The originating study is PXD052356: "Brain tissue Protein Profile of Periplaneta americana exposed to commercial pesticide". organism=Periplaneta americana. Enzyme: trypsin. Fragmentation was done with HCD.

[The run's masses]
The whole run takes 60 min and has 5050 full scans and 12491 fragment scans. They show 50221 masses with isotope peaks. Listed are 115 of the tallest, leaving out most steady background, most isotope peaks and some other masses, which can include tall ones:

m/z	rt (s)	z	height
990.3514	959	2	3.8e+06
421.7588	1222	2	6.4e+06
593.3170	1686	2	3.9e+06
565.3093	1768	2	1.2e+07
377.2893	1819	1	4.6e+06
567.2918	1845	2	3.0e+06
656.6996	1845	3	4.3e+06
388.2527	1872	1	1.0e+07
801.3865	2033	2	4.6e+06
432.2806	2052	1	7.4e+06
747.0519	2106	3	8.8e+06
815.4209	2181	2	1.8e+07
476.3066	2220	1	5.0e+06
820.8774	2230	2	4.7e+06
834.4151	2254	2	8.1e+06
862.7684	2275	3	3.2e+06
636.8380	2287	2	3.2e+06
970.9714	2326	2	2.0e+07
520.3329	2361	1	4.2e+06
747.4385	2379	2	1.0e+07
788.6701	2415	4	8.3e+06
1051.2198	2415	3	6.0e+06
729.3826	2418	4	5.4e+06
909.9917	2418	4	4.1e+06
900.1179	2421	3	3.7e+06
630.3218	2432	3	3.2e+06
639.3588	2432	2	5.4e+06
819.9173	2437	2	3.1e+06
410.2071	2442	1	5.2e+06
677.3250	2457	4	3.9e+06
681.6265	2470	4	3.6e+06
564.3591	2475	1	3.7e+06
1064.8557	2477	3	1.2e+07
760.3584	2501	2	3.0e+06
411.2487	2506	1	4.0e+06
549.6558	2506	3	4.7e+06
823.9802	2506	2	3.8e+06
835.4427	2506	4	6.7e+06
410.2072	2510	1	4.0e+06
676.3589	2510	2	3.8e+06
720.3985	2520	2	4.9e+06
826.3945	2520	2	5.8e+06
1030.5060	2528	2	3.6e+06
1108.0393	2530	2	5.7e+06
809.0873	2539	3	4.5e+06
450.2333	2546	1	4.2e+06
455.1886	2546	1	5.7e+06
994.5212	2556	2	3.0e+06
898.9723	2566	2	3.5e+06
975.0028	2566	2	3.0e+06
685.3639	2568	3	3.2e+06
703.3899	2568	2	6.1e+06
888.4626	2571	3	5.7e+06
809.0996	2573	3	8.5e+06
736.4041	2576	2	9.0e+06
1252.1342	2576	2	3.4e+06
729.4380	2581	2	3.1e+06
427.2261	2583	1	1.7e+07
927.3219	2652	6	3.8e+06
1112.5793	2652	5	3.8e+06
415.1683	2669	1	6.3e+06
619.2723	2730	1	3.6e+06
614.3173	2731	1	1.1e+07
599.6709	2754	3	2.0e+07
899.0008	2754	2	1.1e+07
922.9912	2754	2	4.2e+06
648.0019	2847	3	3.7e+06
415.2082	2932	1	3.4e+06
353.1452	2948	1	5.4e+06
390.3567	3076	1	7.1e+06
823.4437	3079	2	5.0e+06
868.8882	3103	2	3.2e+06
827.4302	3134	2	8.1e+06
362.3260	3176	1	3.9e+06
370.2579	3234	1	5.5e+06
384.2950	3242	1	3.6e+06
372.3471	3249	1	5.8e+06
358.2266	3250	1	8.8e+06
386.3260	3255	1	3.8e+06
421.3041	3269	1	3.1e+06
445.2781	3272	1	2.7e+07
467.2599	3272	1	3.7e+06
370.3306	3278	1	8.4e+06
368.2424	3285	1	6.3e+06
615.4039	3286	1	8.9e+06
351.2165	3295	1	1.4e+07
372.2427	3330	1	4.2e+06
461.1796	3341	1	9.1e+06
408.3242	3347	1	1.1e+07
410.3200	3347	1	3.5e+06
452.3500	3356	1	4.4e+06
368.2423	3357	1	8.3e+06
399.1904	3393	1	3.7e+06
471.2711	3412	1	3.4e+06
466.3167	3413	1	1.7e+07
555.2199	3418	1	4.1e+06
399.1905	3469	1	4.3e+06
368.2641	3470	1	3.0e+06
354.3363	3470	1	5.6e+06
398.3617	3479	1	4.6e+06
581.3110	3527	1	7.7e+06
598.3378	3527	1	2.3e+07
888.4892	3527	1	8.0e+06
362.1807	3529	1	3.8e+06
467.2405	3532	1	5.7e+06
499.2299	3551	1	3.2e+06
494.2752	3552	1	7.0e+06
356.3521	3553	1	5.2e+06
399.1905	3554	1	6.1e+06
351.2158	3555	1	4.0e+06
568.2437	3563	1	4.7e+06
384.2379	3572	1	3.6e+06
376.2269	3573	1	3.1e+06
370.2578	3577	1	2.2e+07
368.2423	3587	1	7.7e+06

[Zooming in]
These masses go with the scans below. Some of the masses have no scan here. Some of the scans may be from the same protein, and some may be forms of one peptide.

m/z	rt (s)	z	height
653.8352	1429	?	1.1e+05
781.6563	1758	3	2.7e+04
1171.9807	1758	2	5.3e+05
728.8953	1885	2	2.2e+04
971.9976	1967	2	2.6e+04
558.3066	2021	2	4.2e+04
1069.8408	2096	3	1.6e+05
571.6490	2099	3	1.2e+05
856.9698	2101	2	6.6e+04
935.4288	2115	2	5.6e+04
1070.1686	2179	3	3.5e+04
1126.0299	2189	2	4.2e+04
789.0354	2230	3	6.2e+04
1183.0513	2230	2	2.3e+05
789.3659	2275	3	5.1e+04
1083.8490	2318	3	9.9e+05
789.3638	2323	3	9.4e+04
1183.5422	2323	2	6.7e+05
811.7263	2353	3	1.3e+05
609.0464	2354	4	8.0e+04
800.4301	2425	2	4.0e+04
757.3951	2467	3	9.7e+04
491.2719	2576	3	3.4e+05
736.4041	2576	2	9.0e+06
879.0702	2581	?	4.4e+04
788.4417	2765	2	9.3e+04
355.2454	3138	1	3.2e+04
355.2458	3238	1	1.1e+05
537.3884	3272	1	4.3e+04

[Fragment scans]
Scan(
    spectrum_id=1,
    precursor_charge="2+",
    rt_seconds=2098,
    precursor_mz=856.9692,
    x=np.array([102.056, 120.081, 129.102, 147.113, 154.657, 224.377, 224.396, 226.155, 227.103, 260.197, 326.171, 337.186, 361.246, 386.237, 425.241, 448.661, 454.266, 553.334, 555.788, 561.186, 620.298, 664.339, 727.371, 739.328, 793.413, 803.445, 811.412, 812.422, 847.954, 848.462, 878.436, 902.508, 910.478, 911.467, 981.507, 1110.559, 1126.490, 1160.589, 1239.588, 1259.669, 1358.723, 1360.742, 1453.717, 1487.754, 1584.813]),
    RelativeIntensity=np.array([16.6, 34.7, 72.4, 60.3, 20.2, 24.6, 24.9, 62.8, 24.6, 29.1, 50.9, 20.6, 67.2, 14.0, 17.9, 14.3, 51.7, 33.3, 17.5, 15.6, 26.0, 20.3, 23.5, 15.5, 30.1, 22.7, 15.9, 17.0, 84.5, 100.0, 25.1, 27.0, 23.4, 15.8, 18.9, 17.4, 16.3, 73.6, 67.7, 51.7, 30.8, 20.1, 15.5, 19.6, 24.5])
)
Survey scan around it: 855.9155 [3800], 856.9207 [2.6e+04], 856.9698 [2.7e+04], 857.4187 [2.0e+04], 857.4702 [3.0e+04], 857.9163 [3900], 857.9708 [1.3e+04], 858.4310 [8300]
Labelled peaks: 147.113: y1; 260.197: y2; 361.246: y3; 803.445: y7; 902.508: y8; 1160.589: y10; 1259.669: y11; 1358.723: y12; 1487.754: y13; 1584.813: y14; 226.155: b2; 454.266: b4; 553.334: b5; 811.412: b7; 910.478: b8; 981.507: b9; 1110.559: b10; 555.788: b10(2+); 1239.588: b11; 620.298: b11(2+); 1453.717: b13; 727.371: b13(2+); 129.102: y1-H2O; 337.186: b3-H2O; 793.413: b7-H2O; 847.954: parent-H2O(2+); 848.462: parent-NH3(2+); 102.056: imm(E)
Assignment: KPEVVEEVAEEITIK (confident)
From: Titin (ANN_21788, A0ABQ8S6R5)

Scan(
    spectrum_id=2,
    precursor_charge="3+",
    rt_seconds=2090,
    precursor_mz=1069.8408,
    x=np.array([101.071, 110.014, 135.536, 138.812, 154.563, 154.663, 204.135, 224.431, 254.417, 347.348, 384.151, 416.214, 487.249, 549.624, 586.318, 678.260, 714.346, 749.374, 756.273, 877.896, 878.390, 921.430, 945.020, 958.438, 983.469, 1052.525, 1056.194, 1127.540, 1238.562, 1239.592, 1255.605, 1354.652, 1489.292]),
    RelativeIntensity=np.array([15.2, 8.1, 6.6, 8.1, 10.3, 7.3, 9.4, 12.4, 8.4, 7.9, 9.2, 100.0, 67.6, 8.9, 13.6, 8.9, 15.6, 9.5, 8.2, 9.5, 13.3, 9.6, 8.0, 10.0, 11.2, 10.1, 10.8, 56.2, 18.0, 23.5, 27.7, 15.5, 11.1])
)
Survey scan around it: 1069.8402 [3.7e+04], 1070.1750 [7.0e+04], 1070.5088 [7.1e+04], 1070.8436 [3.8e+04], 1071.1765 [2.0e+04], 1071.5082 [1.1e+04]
Labelled peaks: 204.135: y2; 416.214: y4; 487.249: y5; 586.318: y6; 749.374: y7; 983.469: y9; 1127.540: y11; 1255.605: y12; 1354.652: y13; 714.346: b7; 877.896: b17(2+); 1238.562: y12-NH3; 1052.525: b10-NH3; 101.071: imm(Q); 878.390: b17(2+) iso1
Assignment: AEQSGQLKNLGPN(deam)DDGEVVQGSFSYVAPDGK (tentative); or AEQSGQLKN(deam)LGPNDDGEVVQGSFSYVAPDGK (tentative)
From: Uncharacterized protein (ANN_00970, A0ABQ8TUQ5)

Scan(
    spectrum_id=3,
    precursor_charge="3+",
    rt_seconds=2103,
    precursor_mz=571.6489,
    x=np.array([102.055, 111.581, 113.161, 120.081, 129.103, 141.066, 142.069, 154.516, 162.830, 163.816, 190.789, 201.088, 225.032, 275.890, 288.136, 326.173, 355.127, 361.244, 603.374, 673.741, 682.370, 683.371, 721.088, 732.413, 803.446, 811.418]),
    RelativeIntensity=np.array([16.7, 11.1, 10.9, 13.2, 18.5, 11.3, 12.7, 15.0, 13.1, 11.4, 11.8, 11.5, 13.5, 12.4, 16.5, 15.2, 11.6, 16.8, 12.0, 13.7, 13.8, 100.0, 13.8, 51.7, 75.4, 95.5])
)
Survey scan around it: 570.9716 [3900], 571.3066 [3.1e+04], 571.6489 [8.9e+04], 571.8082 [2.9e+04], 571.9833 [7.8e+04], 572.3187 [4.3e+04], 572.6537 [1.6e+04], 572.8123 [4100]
Same neutral mass as scan 1, in a different charge state and at about the same time. The peaks in common include that scan's b7, y3 and y7.
Labelled peaks: 361.244: y3; 603.374: y5; 732.413: y6; 803.446: y7; 682.370: b6; 811.418: b7; 129.103: y1-H2O; 201.088: internal AE; 102.055: imm(E)
Assignment: KPEVVEEVAEEITIK (fairly confident)
From: Titin (ANN_21788, A0ABQ8S6R5)

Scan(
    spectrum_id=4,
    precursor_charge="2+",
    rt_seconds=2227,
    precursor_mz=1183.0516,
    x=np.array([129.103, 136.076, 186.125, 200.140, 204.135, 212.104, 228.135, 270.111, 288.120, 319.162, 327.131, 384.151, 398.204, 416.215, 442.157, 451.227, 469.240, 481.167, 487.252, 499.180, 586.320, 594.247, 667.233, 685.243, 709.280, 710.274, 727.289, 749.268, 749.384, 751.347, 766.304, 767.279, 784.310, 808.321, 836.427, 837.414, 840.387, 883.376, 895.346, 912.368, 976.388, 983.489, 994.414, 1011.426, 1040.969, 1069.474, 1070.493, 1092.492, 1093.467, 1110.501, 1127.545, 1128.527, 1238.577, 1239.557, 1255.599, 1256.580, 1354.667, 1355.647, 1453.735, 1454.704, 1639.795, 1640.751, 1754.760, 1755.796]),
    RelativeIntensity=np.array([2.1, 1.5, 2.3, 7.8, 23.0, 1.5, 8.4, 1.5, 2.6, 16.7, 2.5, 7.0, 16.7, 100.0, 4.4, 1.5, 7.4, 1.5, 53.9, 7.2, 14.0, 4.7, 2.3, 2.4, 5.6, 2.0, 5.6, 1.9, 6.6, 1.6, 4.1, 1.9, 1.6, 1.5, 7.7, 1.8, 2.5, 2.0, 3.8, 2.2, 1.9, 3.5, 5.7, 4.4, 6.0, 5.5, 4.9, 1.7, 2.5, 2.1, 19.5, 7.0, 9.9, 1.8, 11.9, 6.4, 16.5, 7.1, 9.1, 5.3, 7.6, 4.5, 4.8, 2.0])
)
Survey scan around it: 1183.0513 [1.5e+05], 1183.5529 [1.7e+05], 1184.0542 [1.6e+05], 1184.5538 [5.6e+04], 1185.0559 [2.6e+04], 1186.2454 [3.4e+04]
Labelled peaks: 204.135: y2; 319.162: y3; 416.215: y4; 487.252: y5; 586.320: y6; 749.384: y7; 836.427: y8; 983.489: y9; 1127.545: y11; 1255.599: y12; 1354.667: y13; 1453.735: y14; 1639.795: y16; 1040.969: y20(2+); 1069.474: y21(2+); 228.135: b2; 912.368: b9; 1011.426: b10; 1110.501: b11; 1238.577: b12; 129.103: y1-H2O; 186.125: y2-H2O; 398.204: y4-H2O; 469.240: y5-H2O; 594.247: b6-NH3; 709.280: b7-NH3; 766.304: b8-NH3; 895.346: b9-NH3; 994.414: b10-NH3; 1092.492: b11-H2O; 1093.467: b11-NH3; 200.140: a2; 212.104: internal PN; 270.111: internal PDG; 327.131: internal PND; 384.151: internal GPND; 442.157: internal PNDD; 499.180: internal PNDDG; 136.076: imm(Y)
Assignment: NLGPNDDGEVVQGSFSYVAPDGK (confident)
From: Uncharacterized protein (ANN_00970, A0ABQ8TUQ5)

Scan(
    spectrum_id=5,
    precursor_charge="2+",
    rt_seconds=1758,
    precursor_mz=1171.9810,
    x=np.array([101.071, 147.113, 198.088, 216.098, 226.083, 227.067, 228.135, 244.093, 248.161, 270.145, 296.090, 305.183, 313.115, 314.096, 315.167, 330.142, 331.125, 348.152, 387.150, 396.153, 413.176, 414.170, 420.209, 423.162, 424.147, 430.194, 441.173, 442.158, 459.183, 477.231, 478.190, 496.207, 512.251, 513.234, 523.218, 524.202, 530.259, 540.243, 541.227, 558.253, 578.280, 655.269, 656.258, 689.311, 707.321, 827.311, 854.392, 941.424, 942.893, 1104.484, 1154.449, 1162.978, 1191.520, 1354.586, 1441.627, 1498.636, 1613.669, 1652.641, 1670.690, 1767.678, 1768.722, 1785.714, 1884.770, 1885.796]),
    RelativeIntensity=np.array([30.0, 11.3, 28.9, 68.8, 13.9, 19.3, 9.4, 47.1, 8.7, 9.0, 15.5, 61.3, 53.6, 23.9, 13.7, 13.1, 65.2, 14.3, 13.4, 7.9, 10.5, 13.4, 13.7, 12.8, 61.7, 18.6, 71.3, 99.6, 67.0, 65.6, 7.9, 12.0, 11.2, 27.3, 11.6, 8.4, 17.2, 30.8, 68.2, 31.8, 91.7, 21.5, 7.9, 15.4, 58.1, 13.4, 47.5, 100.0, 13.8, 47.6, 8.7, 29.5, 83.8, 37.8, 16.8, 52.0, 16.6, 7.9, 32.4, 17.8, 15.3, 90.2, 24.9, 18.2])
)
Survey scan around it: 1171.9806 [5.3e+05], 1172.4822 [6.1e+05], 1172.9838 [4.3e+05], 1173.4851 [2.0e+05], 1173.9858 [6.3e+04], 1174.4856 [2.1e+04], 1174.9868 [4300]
Labelled peaks: 147.113: y1; 248.161: y2; 305.183: y3; 420.209: y4; 477.231: y5; 578.280: y6; 707.321: y7; 854.392: y8; 941.424: y9; 1104.484: y10; 1191.520: y11; 1354.586: y12; 1441.627: y13; 1498.636: y14; 1613.669: y15; 1670.690: y16; 1785.714: y17; 1884.770: y18; 942.893: y18(2+); 244.093: b2; 331.125: b3; 459.183: b4; 558.253: b5; 689.311: y7-H2O; 226.083: b2-H2O; 227.067: b2-NH3; 313.115: b3-H2O; 314.096: b3-NH3; 441.173: b4-H2O; 442.158: b4-NH3; 540.243: b5-H2O; 541.227: b5-NH3; 655.269: b6-H2O; 656.258: b6-NH3; 827.311: b8-H2O; 101.071: a1; 216.098: a2; 530.259: a5; 1162.978: parent-H2O(2+); 228.135: internal QV; 315.167: internal SQV; 387.150: internal VN(deam)GD; 414.170: internal YSY; 430.194: internal DSQV
Assignment: QDSQVN(deam)GDGSYSYSFETGDGTK (confident)
From: Uncharacterized protein (ANN_00970, A0ABQ8TUQ5)

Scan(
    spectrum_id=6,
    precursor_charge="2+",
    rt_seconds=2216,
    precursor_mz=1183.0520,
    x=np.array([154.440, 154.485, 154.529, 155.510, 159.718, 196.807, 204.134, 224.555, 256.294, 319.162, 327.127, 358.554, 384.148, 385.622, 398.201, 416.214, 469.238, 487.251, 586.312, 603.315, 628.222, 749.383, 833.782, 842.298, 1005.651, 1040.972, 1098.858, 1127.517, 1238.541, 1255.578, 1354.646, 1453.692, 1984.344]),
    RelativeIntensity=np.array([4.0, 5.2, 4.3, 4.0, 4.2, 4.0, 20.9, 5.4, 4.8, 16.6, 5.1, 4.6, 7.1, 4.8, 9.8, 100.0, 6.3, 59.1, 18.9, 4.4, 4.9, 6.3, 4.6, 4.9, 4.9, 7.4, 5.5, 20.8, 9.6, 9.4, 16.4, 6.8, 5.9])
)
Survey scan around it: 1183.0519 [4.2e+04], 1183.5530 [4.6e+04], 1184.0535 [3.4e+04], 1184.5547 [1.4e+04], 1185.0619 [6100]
Same precursor as scan 4 and at about the same time. The peaks in common include scan 4's y3, y4, y5, y6, y7, y12, y13 and y20(2+).
Labelled peaks: 204.134: y2; 319.162: y3; 416.214: y4; 487.251: y5; 586.312: y6; 749.383: y7; 1127.517: y11; 1255.578: y12; 1354.646: y13; 1040.972: y20(2+); 1238.541: b12; 398.201: y4-H2O; 469.238: y5-H2O; 327.127: internal PND; 384.148: internal GPND; 628.222: internal PNDDGE
Assignment: NLGPNDDGEVVQGSFSYVAPDGK (fairly confident)
From: Uncharacterized protein (ANN_00970, A0ABQ8TUQ5)

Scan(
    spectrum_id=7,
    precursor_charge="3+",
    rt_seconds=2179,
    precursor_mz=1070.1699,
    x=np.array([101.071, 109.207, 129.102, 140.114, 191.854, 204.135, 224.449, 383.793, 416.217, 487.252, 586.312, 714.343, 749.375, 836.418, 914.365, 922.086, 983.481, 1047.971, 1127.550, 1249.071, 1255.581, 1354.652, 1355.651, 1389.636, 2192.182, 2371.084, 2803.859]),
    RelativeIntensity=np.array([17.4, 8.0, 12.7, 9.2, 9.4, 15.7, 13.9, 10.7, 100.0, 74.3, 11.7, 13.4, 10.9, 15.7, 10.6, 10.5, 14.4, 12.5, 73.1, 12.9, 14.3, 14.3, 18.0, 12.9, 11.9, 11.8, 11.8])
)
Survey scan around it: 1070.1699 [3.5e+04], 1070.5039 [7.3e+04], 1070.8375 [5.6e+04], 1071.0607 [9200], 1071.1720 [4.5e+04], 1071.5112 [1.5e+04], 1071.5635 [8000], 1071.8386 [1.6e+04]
Labelled peaks: 204.135: y2; 416.217: y4; 487.252: y5; 586.312: y6; 749.375: y7; 836.418: y8; 983.481: y9; 1255.581: y12; 1354.652: y13; 714.343: b7; 1127.550: b11; 129.102: y1-H2O; 101.071: imm(Q); 1355.651: y13 iso1
Assignment: AEQSGQLKN(deam)LGPN(deam)DDGEVVQGSFSYVAPDGK (tentative)
From: Uncharacterized protein (ANN_00970, A0ABQ8TUQ5), if the peptide is right

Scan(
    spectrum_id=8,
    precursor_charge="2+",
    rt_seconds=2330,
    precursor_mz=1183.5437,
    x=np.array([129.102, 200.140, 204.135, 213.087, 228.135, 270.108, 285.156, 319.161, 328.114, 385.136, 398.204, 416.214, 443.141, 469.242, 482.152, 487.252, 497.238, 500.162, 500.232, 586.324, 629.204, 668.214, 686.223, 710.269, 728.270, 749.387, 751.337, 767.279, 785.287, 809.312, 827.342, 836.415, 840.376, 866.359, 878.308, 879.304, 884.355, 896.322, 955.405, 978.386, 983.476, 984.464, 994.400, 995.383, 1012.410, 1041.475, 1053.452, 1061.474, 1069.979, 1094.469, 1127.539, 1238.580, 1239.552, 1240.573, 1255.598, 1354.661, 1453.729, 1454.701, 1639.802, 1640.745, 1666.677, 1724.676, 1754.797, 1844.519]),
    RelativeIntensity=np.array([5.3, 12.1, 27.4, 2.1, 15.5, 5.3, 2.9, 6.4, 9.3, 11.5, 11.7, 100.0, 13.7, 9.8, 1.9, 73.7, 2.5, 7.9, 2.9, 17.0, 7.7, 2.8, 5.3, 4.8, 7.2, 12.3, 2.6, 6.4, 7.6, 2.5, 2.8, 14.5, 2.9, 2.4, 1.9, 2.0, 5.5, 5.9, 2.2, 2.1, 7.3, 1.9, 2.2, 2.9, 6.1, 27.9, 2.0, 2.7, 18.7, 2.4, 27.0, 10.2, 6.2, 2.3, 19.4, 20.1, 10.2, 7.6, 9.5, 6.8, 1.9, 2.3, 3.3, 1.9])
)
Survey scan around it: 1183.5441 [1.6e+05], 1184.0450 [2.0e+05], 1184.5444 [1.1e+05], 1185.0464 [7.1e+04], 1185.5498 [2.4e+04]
Compared with scan 6, this peptide measures about 0.98 Da heavier. Recurring here: scan 6's y3, y4, y5, y6, y7, y11, y12 and y13. Moved by the same mass, divided by the ion's charge: scan 6's b12 to 1239.552, y20(2+) to 1041.475.
Labelled peaks: 204.135: y2; 319.161: y3; 416.214: y4; 487.252: y5; 586.324: y6; 749.387: y7; 836.415: y8; 983.476: y9; 1127.539: y11; 1255.598: y12; 1354.661: y13; 1453.729: y14; 1639.802: y16; 1041.475: y20(2+); 1069.979: y21(2+); 228.135: b2; 285.156: b3; 497.238: b5; 1012.410: b10; 1239.552: b12; 129.102: y1-H2O; 398.204: y4-H2O; 469.242: y5-H2O; 1238.580: y12-NH3; 1061.474: y21-NH3(2+); 710.269: b7-NH3; 767.279: b8-NH3; 896.322: b9-NH3; 994.400: b10-H2O; 995.383: b10-NH3; 1094.469: b11-NH3; 200.140: a2; 213.087: internal PN(deam); 270.108: internal GPN(deam); 328.114: internal PN(deam)D; 385.136: internal GPN(deam)D; 443.141: internal PN(deam)DD; 500.162: internal PN(deam)DDG; 629.204: internal PN(deam)DDGE
Assignment: NLGPN(deam)DDGEVVQGSFSYVAPDGK (confident)
From: Uncharacterized protein (ANN_00970, A0ABQ8TUQ5)

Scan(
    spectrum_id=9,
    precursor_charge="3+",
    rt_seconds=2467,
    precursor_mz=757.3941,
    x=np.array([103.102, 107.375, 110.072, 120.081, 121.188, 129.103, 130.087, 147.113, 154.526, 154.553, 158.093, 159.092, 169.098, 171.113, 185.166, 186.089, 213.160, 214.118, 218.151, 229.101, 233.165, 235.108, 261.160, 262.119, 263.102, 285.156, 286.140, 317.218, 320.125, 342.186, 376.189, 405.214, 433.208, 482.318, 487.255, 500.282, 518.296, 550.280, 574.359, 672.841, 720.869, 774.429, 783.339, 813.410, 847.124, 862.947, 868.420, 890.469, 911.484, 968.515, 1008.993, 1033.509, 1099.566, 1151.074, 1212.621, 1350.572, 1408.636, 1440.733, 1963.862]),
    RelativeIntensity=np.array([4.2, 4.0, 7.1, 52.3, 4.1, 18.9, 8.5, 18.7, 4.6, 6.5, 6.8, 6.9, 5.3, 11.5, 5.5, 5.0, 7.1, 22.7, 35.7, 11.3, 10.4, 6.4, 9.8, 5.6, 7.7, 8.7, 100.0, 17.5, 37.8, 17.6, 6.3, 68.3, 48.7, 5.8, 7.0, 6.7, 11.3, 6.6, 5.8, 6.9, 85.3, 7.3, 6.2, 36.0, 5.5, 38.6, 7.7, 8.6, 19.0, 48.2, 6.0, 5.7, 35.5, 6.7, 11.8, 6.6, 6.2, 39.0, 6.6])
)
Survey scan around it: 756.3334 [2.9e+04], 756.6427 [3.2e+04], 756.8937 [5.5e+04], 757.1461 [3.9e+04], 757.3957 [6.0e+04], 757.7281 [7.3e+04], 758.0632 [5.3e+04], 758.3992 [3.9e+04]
Labelled peaks: 147.113: y1; 218.151: y2; 317.218: y3; 574.359: y6; 774.429: y8; 911.484: y9; 968.515: y10; 1099.566: y11; 550.280: y11(2+); 1212.621: y12; 1440.733: y14; 720.869: y14(2+); 862.947: y17(2+); 171.113: b2; 286.140: b3; 433.208: b4; 129.103: y1-H2O; 130.087: y1-NH3; 405.214: a4; 158.093: internal NA-CO; 169.098: internal AP; 185.166: internal IV-CO; 186.089: internal NA; 213.160: internal IV; 214.118: internal VN; 229.101: internal PM; 233.165: internal FI-CO; 235.108: internal DF-CO; 261.160: internal FI; 263.102: internal DF; 285.156: internal VNA; 320.125: internal GDF; 342.186: internal PMI; 376.189: internal DFI; 110.072: imm(H); 120.081: imm(F)
Assignment: IGDFIVNAPMIMGHEASGIVAK (confident)
From: Sorbitol dehydrogenase (ANN_12554, A0ABQ8TGY9)

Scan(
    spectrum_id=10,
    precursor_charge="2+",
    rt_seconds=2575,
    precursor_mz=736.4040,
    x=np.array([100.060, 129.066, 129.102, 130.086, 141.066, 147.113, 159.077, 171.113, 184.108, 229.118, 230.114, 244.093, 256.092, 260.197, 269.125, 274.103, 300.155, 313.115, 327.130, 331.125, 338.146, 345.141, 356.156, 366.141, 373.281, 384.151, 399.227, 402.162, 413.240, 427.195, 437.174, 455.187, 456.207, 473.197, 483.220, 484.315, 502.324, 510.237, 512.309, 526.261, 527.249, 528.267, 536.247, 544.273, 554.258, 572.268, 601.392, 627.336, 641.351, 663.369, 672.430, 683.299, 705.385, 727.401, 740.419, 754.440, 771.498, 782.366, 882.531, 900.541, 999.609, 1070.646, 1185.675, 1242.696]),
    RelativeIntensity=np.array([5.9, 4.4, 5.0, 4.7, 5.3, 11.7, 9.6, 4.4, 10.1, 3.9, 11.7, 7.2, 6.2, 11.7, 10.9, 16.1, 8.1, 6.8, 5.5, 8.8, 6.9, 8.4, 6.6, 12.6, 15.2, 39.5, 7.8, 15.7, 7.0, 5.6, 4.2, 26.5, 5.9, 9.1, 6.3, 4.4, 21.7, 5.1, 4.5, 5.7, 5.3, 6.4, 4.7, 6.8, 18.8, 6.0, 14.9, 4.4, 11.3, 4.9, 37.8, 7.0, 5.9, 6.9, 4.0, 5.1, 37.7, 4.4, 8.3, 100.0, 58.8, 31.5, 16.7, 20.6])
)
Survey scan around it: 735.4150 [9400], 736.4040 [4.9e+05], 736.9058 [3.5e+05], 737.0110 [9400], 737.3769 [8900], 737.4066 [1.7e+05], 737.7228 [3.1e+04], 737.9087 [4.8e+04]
Labelled peaks: 147.113: y1; 260.197: y2; 373.281: y3; 502.324: y4; 672.430: y6; 244.093: b2; 129.102: y1-H2O; 130.086: y1-NH3; 484.315: y4-H2O; 882.531: y8-NH3; 663.369: y12-H2O(2+); 782.366: b7-H2O; 727.401: parent-H2O(2+)
Assignment: QDVTELNVAELLK (fairly confident)
From: Titin (ANN_21788, A0ABQ8S6R5)

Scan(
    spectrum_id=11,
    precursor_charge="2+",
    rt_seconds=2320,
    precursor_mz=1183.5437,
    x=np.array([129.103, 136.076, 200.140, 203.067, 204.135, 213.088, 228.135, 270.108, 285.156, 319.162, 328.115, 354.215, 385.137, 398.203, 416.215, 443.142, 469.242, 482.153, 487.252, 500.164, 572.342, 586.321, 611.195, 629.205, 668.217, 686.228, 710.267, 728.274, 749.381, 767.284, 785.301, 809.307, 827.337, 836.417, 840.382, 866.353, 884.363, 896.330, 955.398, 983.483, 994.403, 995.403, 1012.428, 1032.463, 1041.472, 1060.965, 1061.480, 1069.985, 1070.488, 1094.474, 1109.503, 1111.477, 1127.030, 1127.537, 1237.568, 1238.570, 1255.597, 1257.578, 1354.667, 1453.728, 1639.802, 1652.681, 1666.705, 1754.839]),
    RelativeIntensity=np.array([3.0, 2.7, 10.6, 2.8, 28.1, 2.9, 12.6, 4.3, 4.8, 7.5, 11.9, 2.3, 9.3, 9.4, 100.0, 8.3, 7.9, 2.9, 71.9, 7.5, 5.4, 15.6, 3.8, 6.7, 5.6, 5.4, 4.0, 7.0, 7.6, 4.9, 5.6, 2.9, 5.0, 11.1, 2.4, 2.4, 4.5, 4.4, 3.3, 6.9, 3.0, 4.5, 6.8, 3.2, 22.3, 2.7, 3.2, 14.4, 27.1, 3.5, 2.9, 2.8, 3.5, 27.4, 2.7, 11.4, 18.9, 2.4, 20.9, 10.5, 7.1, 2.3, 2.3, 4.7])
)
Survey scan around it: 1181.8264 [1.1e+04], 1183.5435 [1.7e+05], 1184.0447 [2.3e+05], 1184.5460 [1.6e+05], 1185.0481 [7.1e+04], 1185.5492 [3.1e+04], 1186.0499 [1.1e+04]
Same precursor as scan 8 and at about the same time. Recurring here: that scan's y9, y11, y12, y13, y14, y16, y20(2+) and y21(2+).
Labelled peaks: 204.135: y2; 319.162: y3; 416.215: y4; 487.252: y5; 586.321: y6; 749.381: y7; 836.417: y8; 983.483: y9; 1127.537: y11; 1255.597: y12; 1354.667: y13; 1453.728: y14; 1639.802: y16; 1754.839: y17; 1041.472: y20(2+); 1069.985: y21(2+); 228.135: b2; 285.156: b3; 1012.428: b10; 129.103: y1-H2O; 398.203: y4-H2O; 469.242: y5-H2O; 1238.570: y12-NH3; 1032.463: y20-H2O(2+); 710.267: b7-NH3; 767.284: b8-NH3; 896.330: b9-NH3; 995.403: b10-NH3; 1094.474: b11-NH3; 200.140: a2; 213.088: internal PN(deam); 270.108: internal GPN(deam); 328.115: internal PN(deam)D; 385.137: internal GPN(deam)D; 443.142: internal PN(deam)DD; 500.164: internal PN(deam)DDG; 629.205: internal PN(deam)DDGE; 136.076: imm(Y); 1070.488: y21(2+) iso1
Assignment: NLGPN(deam)DDGEVVQGSFSYVAPDGK (fairly confident)
From: Uncharacterized protein (ANN_00970, A0ABQ8TUQ5)

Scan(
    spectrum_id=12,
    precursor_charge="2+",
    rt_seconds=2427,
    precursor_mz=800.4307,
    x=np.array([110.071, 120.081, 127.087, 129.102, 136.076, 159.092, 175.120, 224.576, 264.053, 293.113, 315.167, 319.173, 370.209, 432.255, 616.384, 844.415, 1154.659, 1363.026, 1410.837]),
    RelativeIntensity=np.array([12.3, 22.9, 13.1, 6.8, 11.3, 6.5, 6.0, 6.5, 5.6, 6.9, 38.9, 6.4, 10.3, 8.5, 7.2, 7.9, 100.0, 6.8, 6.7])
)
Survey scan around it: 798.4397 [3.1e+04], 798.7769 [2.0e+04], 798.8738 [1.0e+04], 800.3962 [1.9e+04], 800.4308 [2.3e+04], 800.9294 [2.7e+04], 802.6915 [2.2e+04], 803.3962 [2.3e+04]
Labelled peaks: 175.120: y1; 319.173: y3; 432.255: y4; 616.384: y6; 1154.659: y11; 315.167: b3
Assignment: LSNMPDVNIAIISGR (fairly confident)
From: Trehalose-6-phosphate synthase (ANN_14770, A0ABQ8SXU5)

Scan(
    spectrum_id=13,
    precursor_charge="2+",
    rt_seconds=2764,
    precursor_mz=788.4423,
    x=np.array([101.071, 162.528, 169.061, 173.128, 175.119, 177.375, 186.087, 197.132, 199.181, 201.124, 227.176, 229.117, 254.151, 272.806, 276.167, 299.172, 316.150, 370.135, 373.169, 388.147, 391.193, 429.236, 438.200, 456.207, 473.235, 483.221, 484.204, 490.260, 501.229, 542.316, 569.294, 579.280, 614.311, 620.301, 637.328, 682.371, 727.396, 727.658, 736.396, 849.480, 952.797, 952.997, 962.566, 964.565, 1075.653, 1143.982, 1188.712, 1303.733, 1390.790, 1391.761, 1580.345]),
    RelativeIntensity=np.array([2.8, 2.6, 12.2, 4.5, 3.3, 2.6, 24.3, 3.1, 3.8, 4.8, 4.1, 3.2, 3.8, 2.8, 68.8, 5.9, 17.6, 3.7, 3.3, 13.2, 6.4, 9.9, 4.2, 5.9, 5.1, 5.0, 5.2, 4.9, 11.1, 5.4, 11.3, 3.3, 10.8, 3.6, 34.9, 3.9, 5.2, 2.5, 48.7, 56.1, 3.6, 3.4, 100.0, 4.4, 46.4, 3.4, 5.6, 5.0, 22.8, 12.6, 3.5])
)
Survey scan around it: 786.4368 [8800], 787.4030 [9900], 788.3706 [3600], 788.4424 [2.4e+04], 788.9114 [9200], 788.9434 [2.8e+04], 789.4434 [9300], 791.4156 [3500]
Labelled peaks: none
Assignment: not identified

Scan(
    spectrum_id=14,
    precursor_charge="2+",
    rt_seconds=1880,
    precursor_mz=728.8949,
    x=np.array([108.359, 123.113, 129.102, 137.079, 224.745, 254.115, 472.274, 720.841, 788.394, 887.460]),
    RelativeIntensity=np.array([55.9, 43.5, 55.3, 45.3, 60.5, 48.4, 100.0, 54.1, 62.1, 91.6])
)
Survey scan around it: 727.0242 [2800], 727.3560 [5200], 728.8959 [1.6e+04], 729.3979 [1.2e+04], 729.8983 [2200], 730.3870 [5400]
Labelled peaks: 472.274: y4; 788.394: y8; 887.460: y9; 129.102: y1-H2O
Assignment: SGGVAVVVGMGAPEVK (tentative)
From: Sorbitol dehydrogenase (ANN_12554, A0ABQ8TGY9), if the peptide is right

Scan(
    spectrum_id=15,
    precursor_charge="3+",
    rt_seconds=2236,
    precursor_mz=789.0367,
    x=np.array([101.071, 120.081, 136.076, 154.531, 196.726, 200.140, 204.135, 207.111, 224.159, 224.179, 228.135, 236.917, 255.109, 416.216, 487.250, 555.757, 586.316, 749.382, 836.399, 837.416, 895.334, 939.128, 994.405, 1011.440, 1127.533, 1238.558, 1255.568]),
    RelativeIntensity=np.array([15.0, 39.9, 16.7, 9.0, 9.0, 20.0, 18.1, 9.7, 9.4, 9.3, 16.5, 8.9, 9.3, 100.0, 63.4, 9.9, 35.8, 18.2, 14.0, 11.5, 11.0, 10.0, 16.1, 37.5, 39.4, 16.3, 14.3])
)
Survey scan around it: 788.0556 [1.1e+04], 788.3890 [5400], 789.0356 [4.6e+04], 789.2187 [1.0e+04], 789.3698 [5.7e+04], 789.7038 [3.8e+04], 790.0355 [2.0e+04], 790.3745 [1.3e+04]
Same neutral mass as scan 4, in a different charge state and at about the same time. The peaks in common include that scan's b10, b12, y2, y4, y5, y6, y7 and y11.
Labelled peaks: 204.135: y2; 416.216: y4; 487.250: y5; 586.316: y6; 749.382: y7; 836.399: y8; 1127.533: y11; 228.135: b2; 1011.440: b10; 1238.558: b12; 555.757: y11-NH3(2+); 895.334: b9-NH3; 994.405: b10-NH3; 200.140: a2; 101.071: imm(Q); 120.081: imm(F); 136.076: imm(Y)
Assignment: NLGPNDDGEVVQGSFSYVAPDGK (fairly confident)
From: Uncharacterized protein (ANN_00970, A0ABQ8TUQ5)

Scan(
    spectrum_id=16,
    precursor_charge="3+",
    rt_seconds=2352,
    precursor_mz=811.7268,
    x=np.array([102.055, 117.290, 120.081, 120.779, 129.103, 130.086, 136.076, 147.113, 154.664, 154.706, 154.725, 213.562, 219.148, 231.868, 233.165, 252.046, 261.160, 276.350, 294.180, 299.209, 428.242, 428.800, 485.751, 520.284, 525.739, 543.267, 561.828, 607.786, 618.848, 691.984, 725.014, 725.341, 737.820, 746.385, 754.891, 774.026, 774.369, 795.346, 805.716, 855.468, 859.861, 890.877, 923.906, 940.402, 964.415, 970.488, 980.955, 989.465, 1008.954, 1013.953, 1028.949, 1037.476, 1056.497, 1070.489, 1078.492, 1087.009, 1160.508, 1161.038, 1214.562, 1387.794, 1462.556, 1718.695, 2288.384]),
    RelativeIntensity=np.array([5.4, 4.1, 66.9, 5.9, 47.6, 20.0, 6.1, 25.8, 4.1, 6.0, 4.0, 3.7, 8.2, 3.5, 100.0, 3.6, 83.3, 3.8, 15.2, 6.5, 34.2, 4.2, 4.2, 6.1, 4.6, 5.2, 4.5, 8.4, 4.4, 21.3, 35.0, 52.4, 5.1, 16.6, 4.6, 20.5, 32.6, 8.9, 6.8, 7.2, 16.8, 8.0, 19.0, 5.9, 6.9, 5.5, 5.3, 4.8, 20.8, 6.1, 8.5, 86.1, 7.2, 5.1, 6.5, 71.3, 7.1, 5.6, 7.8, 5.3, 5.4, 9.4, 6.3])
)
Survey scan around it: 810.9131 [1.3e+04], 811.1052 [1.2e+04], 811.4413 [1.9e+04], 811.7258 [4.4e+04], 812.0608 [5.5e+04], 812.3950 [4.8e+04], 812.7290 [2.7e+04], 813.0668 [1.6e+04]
Labelled peaks: 147.113: y1; 294.180: y2; 855.468: y6; 428.242: y6(2+); 970.488: y7; 485.751: y7(2+); 543.267: y8(2+); 1214.562: y9; 607.786: y9(2+); 737.820: y11(2+); 795.346: y12(2+); 1718.695: y13; 859.861: y13(2+); 923.906: y14(2+); 1008.954: y16(2+); 1037.476: y17(2+); 691.984: y17(3+); 1087.009: y18(2+); 774.026: y19(3+); 261.160: b2; 1070.489: b18(2+); 129.103: y1-H2O; 130.086: y1-NH3; 1028.949: y17-NH3(2+); 1078.492: y18-NH3(2+); 233.165: a2; 805.716: parent-H2O(3+); 299.209: internal GLK; 102.055: imm(E); 120.081: imm(F); 136.076: imm(Y)
Assignment: LFVGGLKEDMEEDDLREYFK (confident)
From: RRM domain-containing protein (ANN_01691, A0ABQ8TWM1)

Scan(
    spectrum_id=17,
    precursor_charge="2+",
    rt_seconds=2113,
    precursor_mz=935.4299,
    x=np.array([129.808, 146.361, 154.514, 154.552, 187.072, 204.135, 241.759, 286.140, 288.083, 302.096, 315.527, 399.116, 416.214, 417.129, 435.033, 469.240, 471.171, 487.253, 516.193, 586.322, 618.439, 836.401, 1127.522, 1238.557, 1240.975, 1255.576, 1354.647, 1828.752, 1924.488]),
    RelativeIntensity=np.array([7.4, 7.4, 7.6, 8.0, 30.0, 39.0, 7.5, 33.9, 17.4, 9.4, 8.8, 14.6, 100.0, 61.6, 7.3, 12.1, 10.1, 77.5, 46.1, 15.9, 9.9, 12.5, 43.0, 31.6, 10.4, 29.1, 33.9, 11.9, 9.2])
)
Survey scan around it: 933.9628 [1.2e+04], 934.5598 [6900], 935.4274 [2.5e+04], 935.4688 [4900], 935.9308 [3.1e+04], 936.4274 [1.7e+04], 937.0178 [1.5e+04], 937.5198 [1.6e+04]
Against scan 15, the neutral mass is about 495.24 Da lighter. Recurring here: that scan's y2, y4, y5, y6, y8 and y11. Shifted by that mass: scan 15's b10 to 516.193 (b5 here).
Labelled peaks: 204.135: y2; 416.214: y4; 487.253: y5; 586.322: y6; 836.401: y8; 1127.522: y11; 1255.576: y12; 1354.647: y13; 288.083: b3; 417.129: b4; 516.193: b5; 469.240: y5-H2O; 1238.557: y12-NH3; 399.116: b4-H2O; 187.072: internal GE; 286.140: internal GEV; 302.096: internal DGE
Assignment: DDGEVVQGSFSYVAPDGK (confident)
From: Uncharacterized protein (ANN_00970, A0ABQ8TUQ5)

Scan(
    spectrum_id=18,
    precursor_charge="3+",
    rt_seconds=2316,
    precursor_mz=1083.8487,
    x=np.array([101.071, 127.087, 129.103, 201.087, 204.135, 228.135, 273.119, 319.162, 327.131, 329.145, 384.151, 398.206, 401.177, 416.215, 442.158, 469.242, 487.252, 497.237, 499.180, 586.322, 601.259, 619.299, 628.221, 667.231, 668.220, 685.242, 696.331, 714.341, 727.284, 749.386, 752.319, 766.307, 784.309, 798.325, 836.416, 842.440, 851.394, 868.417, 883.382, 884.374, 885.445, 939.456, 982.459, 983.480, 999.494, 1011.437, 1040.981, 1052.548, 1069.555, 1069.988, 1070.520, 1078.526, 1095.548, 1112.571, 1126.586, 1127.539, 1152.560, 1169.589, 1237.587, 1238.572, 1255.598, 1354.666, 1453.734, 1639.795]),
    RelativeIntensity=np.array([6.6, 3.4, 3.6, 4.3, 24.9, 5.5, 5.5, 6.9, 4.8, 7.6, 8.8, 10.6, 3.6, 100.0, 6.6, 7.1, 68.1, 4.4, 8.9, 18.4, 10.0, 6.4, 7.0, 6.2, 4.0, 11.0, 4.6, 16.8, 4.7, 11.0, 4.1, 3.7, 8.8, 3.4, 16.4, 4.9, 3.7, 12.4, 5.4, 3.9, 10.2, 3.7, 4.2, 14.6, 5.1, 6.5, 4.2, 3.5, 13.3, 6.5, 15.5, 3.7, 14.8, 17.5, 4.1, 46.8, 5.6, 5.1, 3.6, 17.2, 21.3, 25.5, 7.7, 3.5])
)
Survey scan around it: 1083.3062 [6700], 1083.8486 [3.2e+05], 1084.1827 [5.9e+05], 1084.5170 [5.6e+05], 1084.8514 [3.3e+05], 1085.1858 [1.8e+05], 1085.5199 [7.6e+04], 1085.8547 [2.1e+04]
Compared with scan 6, this peptide measures about 884.43 Da heavier. Recurring here: scan 6's y4, y5, y6, y7, y11, y12, y13 and y20(2+).
Labelled peaks: 204.135: y2; 319.162: y3; 416.215: y4; 487.252: y5; 586.322: y6; 749.386: y7; 836.416: y8; 983.480: y9; 1070.520: y10; 1127.539: y11; 1255.598: y12; 1354.666: y13; 1453.734: y14; 1639.795: y16; 1040.981: y20(2+); 201.087: b2; 329.145: b3; 601.259: b6; 714.341: b7; 885.445: b8; 999.494: b9; 1112.571: b10; 1169.589: b11; 129.103: y1-H2O; 398.206: y4-H2O; 469.242: y5-H2O; 1237.587: y12-H2O; 1238.572: y12-NH3; 619.299: y12-H2O(2+); 696.331: b7-H2O; 868.417: b8-NH3; 982.459: b9-NH3; 1095.548: b10-NH3; 1152.560: b11-NH3; 228.135: internal NL; 273.119: internal QSG; 327.131: internal PND; 384.151: internal GPND; 401.177: internal QSGQ; 442.158: internal PNDD; 497.237: internal FSYV; 499.180: internal PNDDG; 628.221: internal PNDDGE; 101.071: imm(Q)
Assignment: AEQSGQLK(carb)NLGPNDDGEVVQGSFSYVAPDGK (fairly confident)
From: Uncharacterized protein (ANN_00970, A0ABQ8TUQ5)

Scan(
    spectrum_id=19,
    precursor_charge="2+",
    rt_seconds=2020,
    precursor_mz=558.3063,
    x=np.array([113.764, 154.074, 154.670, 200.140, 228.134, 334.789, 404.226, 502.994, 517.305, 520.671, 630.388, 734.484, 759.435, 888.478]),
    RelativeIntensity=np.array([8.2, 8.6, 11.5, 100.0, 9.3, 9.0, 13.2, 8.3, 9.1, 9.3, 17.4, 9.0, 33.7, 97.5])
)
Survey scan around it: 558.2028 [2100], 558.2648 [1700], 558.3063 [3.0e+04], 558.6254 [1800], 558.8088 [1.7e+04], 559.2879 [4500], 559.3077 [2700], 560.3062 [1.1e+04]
Labelled peaks: 404.226: y4; 517.305: y5; 630.388: y6; 759.435: y7; 888.478: y8; 228.134: b2; 200.140: a2
Assignment: NIEELITAGR (confident)
From: Large ribosomal subunit protein P2 (A0A2P0XJ02)

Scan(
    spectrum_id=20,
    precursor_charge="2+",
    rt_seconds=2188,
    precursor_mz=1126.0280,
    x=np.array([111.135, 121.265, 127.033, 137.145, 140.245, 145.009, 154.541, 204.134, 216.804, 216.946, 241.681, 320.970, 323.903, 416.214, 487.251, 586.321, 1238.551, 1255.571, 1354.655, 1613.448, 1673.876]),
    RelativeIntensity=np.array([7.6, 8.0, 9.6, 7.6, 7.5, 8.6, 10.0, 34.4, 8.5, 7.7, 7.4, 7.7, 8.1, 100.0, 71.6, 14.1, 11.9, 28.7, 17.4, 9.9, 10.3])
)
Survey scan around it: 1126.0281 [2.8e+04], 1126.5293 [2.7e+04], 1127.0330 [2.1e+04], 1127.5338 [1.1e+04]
Against scan 15, the neutral mass is about 114.05 Da lighter. Shared peaks include that scan's y2, y4, y5 and y6.
Labelled peaks: 204.134: y2; 416.214: y4; 487.251: y5; 586.321: y6; 1354.655: y13
Assignment: LGPNDDGEVVQGSFSYVAPDGK (fairly confident)
From: Uncharacterized protein (ANN_00970, A0ABQ8TUQ5)

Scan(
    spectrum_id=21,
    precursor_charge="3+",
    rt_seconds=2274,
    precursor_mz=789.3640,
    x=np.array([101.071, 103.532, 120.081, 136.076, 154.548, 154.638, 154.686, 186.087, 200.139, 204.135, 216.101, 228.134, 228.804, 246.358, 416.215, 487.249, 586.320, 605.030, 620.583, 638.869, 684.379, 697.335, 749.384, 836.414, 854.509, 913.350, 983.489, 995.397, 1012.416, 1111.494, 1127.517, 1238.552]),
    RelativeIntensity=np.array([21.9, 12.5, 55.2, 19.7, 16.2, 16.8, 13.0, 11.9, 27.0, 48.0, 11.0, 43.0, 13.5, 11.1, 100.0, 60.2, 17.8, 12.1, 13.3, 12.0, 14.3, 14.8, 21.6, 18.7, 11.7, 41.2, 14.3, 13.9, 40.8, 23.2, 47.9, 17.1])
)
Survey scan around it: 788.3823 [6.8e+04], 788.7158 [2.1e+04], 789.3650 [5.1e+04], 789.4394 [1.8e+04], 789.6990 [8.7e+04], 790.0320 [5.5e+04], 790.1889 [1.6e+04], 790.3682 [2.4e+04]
Same neutral mass as scan 8, at another charge. The peaks in common include that scan's b10, y2, y4, y5, y6, y7, y8 and y9.
Labelled peaks: 204.135: y2; 416.215: y4; 487.249: y5; 586.320: y6; 749.384: y7; 836.414: y8; 983.489: y9; 228.134: b2; 913.350: b9; 1012.416: b10; 1111.494: b11; 1238.552: y12-NH3; 995.397: b10-NH3; 200.139: a2; 186.087: internal QG; 101.071: imm(Q); 120.081: imm(F); 136.076: imm(Y)
Assignment: NLGPN(deam)DDGEVVQGSFSYVAPDGK (leaning); or N(deam)LGPNDDGEVVQGSFSYVAPDGK (doubtful)
From: Uncharacterized protein (ANN_00970, A0ABQ8TUQ5)

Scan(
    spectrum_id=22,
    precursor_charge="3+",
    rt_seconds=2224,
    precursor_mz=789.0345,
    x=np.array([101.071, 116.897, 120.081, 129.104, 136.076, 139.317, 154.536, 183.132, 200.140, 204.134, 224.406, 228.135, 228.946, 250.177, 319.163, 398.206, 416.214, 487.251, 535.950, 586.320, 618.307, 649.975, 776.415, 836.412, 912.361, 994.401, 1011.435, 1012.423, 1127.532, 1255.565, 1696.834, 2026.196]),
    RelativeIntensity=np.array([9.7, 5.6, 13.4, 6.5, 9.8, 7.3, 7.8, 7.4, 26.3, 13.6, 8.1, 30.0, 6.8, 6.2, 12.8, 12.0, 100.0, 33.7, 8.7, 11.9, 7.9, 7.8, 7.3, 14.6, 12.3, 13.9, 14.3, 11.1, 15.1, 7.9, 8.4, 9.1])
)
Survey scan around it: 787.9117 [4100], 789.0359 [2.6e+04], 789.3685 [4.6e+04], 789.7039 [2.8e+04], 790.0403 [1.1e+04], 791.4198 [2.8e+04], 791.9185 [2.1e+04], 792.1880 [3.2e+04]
The same precursor as scan 15 and at about the same time. Recurring here: that scan's b2, b10, y2, y4, y5, y6, y8 and y11.
Labelled peaks: 204.134: y2; 319.163: y3; 416.214: y4; 487.251: y5; 586.320: y6; 836.412: y8; 1127.532: y11; 228.135: b2; 912.361: b9; 1011.435: b10; 129.104: y1-H2O; 398.206: y4-H2O; 994.401: b10-NH3; 200.140: a2; 101.071: imm(Q); 120.081: imm(F); 136.076: imm(Y)
Assignment: NLGPNDDGEVVQGSFSYVAPDGK (fairly confident)
From: Uncharacterized protein (ANN_00970, A0ABQ8TUQ5)

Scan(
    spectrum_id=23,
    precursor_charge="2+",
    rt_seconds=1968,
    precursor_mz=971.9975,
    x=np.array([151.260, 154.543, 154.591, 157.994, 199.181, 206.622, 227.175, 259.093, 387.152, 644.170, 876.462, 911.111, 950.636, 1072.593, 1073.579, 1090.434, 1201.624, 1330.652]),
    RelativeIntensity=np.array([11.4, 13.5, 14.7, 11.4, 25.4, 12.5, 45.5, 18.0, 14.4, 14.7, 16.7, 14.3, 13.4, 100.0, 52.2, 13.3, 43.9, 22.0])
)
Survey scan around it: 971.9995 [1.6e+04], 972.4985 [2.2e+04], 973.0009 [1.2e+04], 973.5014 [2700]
Labelled peaks: 876.462: y8; 1072.593: y10; 1201.624: y11; 1330.652: y12; 227.175: b2; 199.181: a2; 259.093: internal EE; 387.152: internal EEQ
Assignment: LLEEQEEPVSVTEVDVK (fairly confident)
From: Titin (ANN_21788, A0ABQ8S6R5)

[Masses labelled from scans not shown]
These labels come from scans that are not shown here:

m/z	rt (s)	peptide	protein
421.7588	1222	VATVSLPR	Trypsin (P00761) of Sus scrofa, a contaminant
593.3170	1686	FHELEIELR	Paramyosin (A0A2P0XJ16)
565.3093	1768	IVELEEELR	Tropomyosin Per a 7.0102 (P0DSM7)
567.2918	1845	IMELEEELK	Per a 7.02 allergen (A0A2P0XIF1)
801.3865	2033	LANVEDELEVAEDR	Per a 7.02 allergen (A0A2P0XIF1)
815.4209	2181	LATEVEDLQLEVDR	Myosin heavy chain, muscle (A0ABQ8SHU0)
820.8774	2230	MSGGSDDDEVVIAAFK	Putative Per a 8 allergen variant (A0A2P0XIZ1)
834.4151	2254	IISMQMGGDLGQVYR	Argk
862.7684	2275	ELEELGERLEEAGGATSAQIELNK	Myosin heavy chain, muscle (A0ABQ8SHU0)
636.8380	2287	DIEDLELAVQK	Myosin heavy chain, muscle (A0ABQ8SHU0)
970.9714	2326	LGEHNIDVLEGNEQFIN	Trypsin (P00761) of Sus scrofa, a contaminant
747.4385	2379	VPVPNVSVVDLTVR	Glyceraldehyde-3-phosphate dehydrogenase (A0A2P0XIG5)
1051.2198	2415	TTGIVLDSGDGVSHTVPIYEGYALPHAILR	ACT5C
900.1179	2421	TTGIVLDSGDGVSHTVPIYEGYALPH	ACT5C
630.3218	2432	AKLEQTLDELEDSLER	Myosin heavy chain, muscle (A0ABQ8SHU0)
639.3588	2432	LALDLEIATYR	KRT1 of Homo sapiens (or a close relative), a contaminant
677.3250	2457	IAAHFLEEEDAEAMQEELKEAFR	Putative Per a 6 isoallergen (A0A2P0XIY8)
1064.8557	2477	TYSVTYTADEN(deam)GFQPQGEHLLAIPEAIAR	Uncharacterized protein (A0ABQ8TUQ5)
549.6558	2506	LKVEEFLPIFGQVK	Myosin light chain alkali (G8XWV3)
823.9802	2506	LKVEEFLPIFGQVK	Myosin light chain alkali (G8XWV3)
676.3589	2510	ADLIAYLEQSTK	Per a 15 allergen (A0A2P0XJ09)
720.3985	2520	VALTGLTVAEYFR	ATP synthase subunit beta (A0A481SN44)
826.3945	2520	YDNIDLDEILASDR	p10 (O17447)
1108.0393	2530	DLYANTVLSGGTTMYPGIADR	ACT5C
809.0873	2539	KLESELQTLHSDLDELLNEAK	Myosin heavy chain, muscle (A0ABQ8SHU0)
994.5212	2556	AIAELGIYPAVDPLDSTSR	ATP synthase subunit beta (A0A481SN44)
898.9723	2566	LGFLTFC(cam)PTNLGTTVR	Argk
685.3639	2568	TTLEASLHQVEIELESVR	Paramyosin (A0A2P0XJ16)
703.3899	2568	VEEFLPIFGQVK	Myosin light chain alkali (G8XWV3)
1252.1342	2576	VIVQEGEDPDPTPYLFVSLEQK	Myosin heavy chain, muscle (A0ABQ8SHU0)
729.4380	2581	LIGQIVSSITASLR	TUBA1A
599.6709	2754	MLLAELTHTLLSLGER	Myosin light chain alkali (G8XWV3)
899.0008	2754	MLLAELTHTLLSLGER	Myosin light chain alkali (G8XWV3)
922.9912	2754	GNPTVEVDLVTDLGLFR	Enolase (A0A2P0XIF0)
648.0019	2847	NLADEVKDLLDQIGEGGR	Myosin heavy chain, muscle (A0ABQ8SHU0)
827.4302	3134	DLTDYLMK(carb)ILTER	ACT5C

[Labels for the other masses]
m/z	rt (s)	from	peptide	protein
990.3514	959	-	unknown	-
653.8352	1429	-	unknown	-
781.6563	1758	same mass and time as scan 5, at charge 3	QDSQVN(deam)GDGSYSYSFETGDGTK	Uncharacterized protein (A0ABQ8TUQ5)
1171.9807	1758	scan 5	QDSQVN(deam)GDGSYSYSFETGDGTK	Uncharacterized protein (A0ABQ8TUQ5)
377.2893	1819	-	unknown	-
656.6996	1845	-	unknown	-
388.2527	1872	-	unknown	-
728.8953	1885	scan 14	SGGVAVVVGMGAPEVK (uncertain)	Sorbitol dehydrogenase (A0ABQ8TGY9), if the peptide is right
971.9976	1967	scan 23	LLEEQEEPVSVTEVDVK	Titin (A0ABQ8S6R5)
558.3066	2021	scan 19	NIEELITAGR	Large ribosomal subunit protein P2 (A0A2P0XJ02)
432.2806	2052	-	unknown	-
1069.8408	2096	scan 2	AEQSGQLKNLGPN(deam)DDGEVVQGSFSYVAPDGK (uncertain)	Uncharacterized protein (A0ABQ8TUQ5)
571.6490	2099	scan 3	KPEVVEEVAEEITIK	Titin (A0ABQ8S6R5)
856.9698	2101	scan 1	KPEVVEEVAEEITIK	Titin (A0ABQ8S6R5)
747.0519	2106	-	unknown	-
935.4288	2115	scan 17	DDGEVVQGSFSYVAPDGK	Uncharacterized protein (A0ABQ8TUQ5)
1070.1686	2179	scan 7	AEQSGQLKN(deam)LGPN(deam)DDGEVVQGSFSYVAPDGK (only a guess)	Uncharacterized protein (A0ABQ8TUQ5), if the peptide is right
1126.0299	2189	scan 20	LGPNDDGEVVQGSFSYVAPDGK	Uncharacterized protein (A0ABQ8TUQ5)
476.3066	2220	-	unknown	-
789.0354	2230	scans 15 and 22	NLGPNDDGEVVQGSFSYVAPDGK	Uncharacterized protein (A0ABQ8TUQ5)
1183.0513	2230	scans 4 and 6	NLGPNDDGEVVQGSFSYVAPDGK	Uncharacterized protein (A0ABQ8TUQ5)
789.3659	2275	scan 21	NLGPN(deam)DDGEVVQGSFSYVAPDGK (site uncertain)	Uncharacterized protein (A0ABQ8TUQ5)
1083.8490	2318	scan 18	AEQSGQLK(carb)NLGPNDDGEVVQGSFSYVAPDGK	Uncharacterized protein (A0ABQ8TUQ5)
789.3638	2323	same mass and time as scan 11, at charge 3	NLGPN(deam)DDGEVVQGSFSYVAPDGK	Uncharacterized protein (A0ABQ8TUQ5)
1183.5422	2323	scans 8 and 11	NLGPN(deam)DDGEVVQGSFSYVAPDGK	Uncharacterized protein (A0ABQ8TUQ5)
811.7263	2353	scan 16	LFVGGLKEDMEEDDLREYFK	RRM domain-containing protein (A0ABQ8TWM1)
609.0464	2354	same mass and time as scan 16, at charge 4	LFVGGLKEDMEEDDLREYFK	RRM domain-containing protein (A0ABQ8TWM1)
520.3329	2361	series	probably a PEG-type polymer or detergent, in a series 44.026 Da apart in neutral mass	-
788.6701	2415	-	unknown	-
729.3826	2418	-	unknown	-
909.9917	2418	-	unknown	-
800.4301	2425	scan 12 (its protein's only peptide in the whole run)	LSNMPDVNIAIISGR	Trehalose-6-phosphate synthase (A0ABQ8SXU5) (rests on one peptide)
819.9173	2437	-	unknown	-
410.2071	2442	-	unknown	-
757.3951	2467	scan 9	IGDFIVNAPMIMGHEASGIVAK	Sorbitol dehydrogenase (A0ABQ8TGY9)
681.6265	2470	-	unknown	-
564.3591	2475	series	probably a PEG-type polymer or detergent, in a series 44.026 Da apart in neutral mass	-
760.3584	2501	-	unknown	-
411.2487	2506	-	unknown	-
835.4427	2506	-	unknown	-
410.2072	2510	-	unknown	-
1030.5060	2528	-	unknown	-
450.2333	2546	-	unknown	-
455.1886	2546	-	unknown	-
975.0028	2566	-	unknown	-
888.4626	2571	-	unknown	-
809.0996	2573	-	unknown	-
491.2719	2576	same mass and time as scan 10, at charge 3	QDVTELNVAELLK	Titin (A0ABQ8S6R5)
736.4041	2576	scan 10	QDVTELNVAELLK	Titin (A0ABQ8S6R5)
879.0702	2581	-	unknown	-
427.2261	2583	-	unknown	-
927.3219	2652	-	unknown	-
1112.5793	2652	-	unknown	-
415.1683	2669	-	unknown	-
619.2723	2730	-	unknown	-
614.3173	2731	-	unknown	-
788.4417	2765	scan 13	unknown	-
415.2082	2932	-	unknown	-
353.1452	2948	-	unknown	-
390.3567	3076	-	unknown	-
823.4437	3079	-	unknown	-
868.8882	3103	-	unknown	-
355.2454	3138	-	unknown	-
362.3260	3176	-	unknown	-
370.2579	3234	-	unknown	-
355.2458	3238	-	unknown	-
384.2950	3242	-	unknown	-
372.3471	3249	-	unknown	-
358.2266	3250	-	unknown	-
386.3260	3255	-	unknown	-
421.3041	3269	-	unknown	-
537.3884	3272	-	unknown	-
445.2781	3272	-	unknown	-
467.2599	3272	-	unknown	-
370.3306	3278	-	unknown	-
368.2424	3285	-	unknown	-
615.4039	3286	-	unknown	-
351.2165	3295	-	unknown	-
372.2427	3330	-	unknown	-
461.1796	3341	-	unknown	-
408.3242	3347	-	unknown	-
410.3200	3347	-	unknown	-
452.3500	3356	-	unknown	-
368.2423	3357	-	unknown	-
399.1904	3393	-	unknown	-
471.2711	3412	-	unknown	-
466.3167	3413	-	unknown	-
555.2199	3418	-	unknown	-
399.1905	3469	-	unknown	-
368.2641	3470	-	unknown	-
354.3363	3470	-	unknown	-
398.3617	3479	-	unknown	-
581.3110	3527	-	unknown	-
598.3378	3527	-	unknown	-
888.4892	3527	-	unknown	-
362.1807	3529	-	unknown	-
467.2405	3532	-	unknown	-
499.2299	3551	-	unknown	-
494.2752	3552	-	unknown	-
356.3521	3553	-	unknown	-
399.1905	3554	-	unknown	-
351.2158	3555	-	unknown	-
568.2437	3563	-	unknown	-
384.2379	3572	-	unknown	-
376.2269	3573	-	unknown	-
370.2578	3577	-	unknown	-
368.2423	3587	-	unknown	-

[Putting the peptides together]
- Scans 1, 3, 10 and 23: 3 peptides of Titin (ANN_21788, A0ABQ8S6R5). These scans cover residues 1852-1864, 4965-4981 and 5545-5559 of its 6126 residues.
- Scans 2, 4, 5, 6, 8, 11, 15, 17, 18, 20, 21 and 22: 5 peptides of Uncharacterized protein (ANN_00970, A0ABQ8TUQ5). These scans cover residues 32-84 of its 129 residues. Scan 7 may belong here too.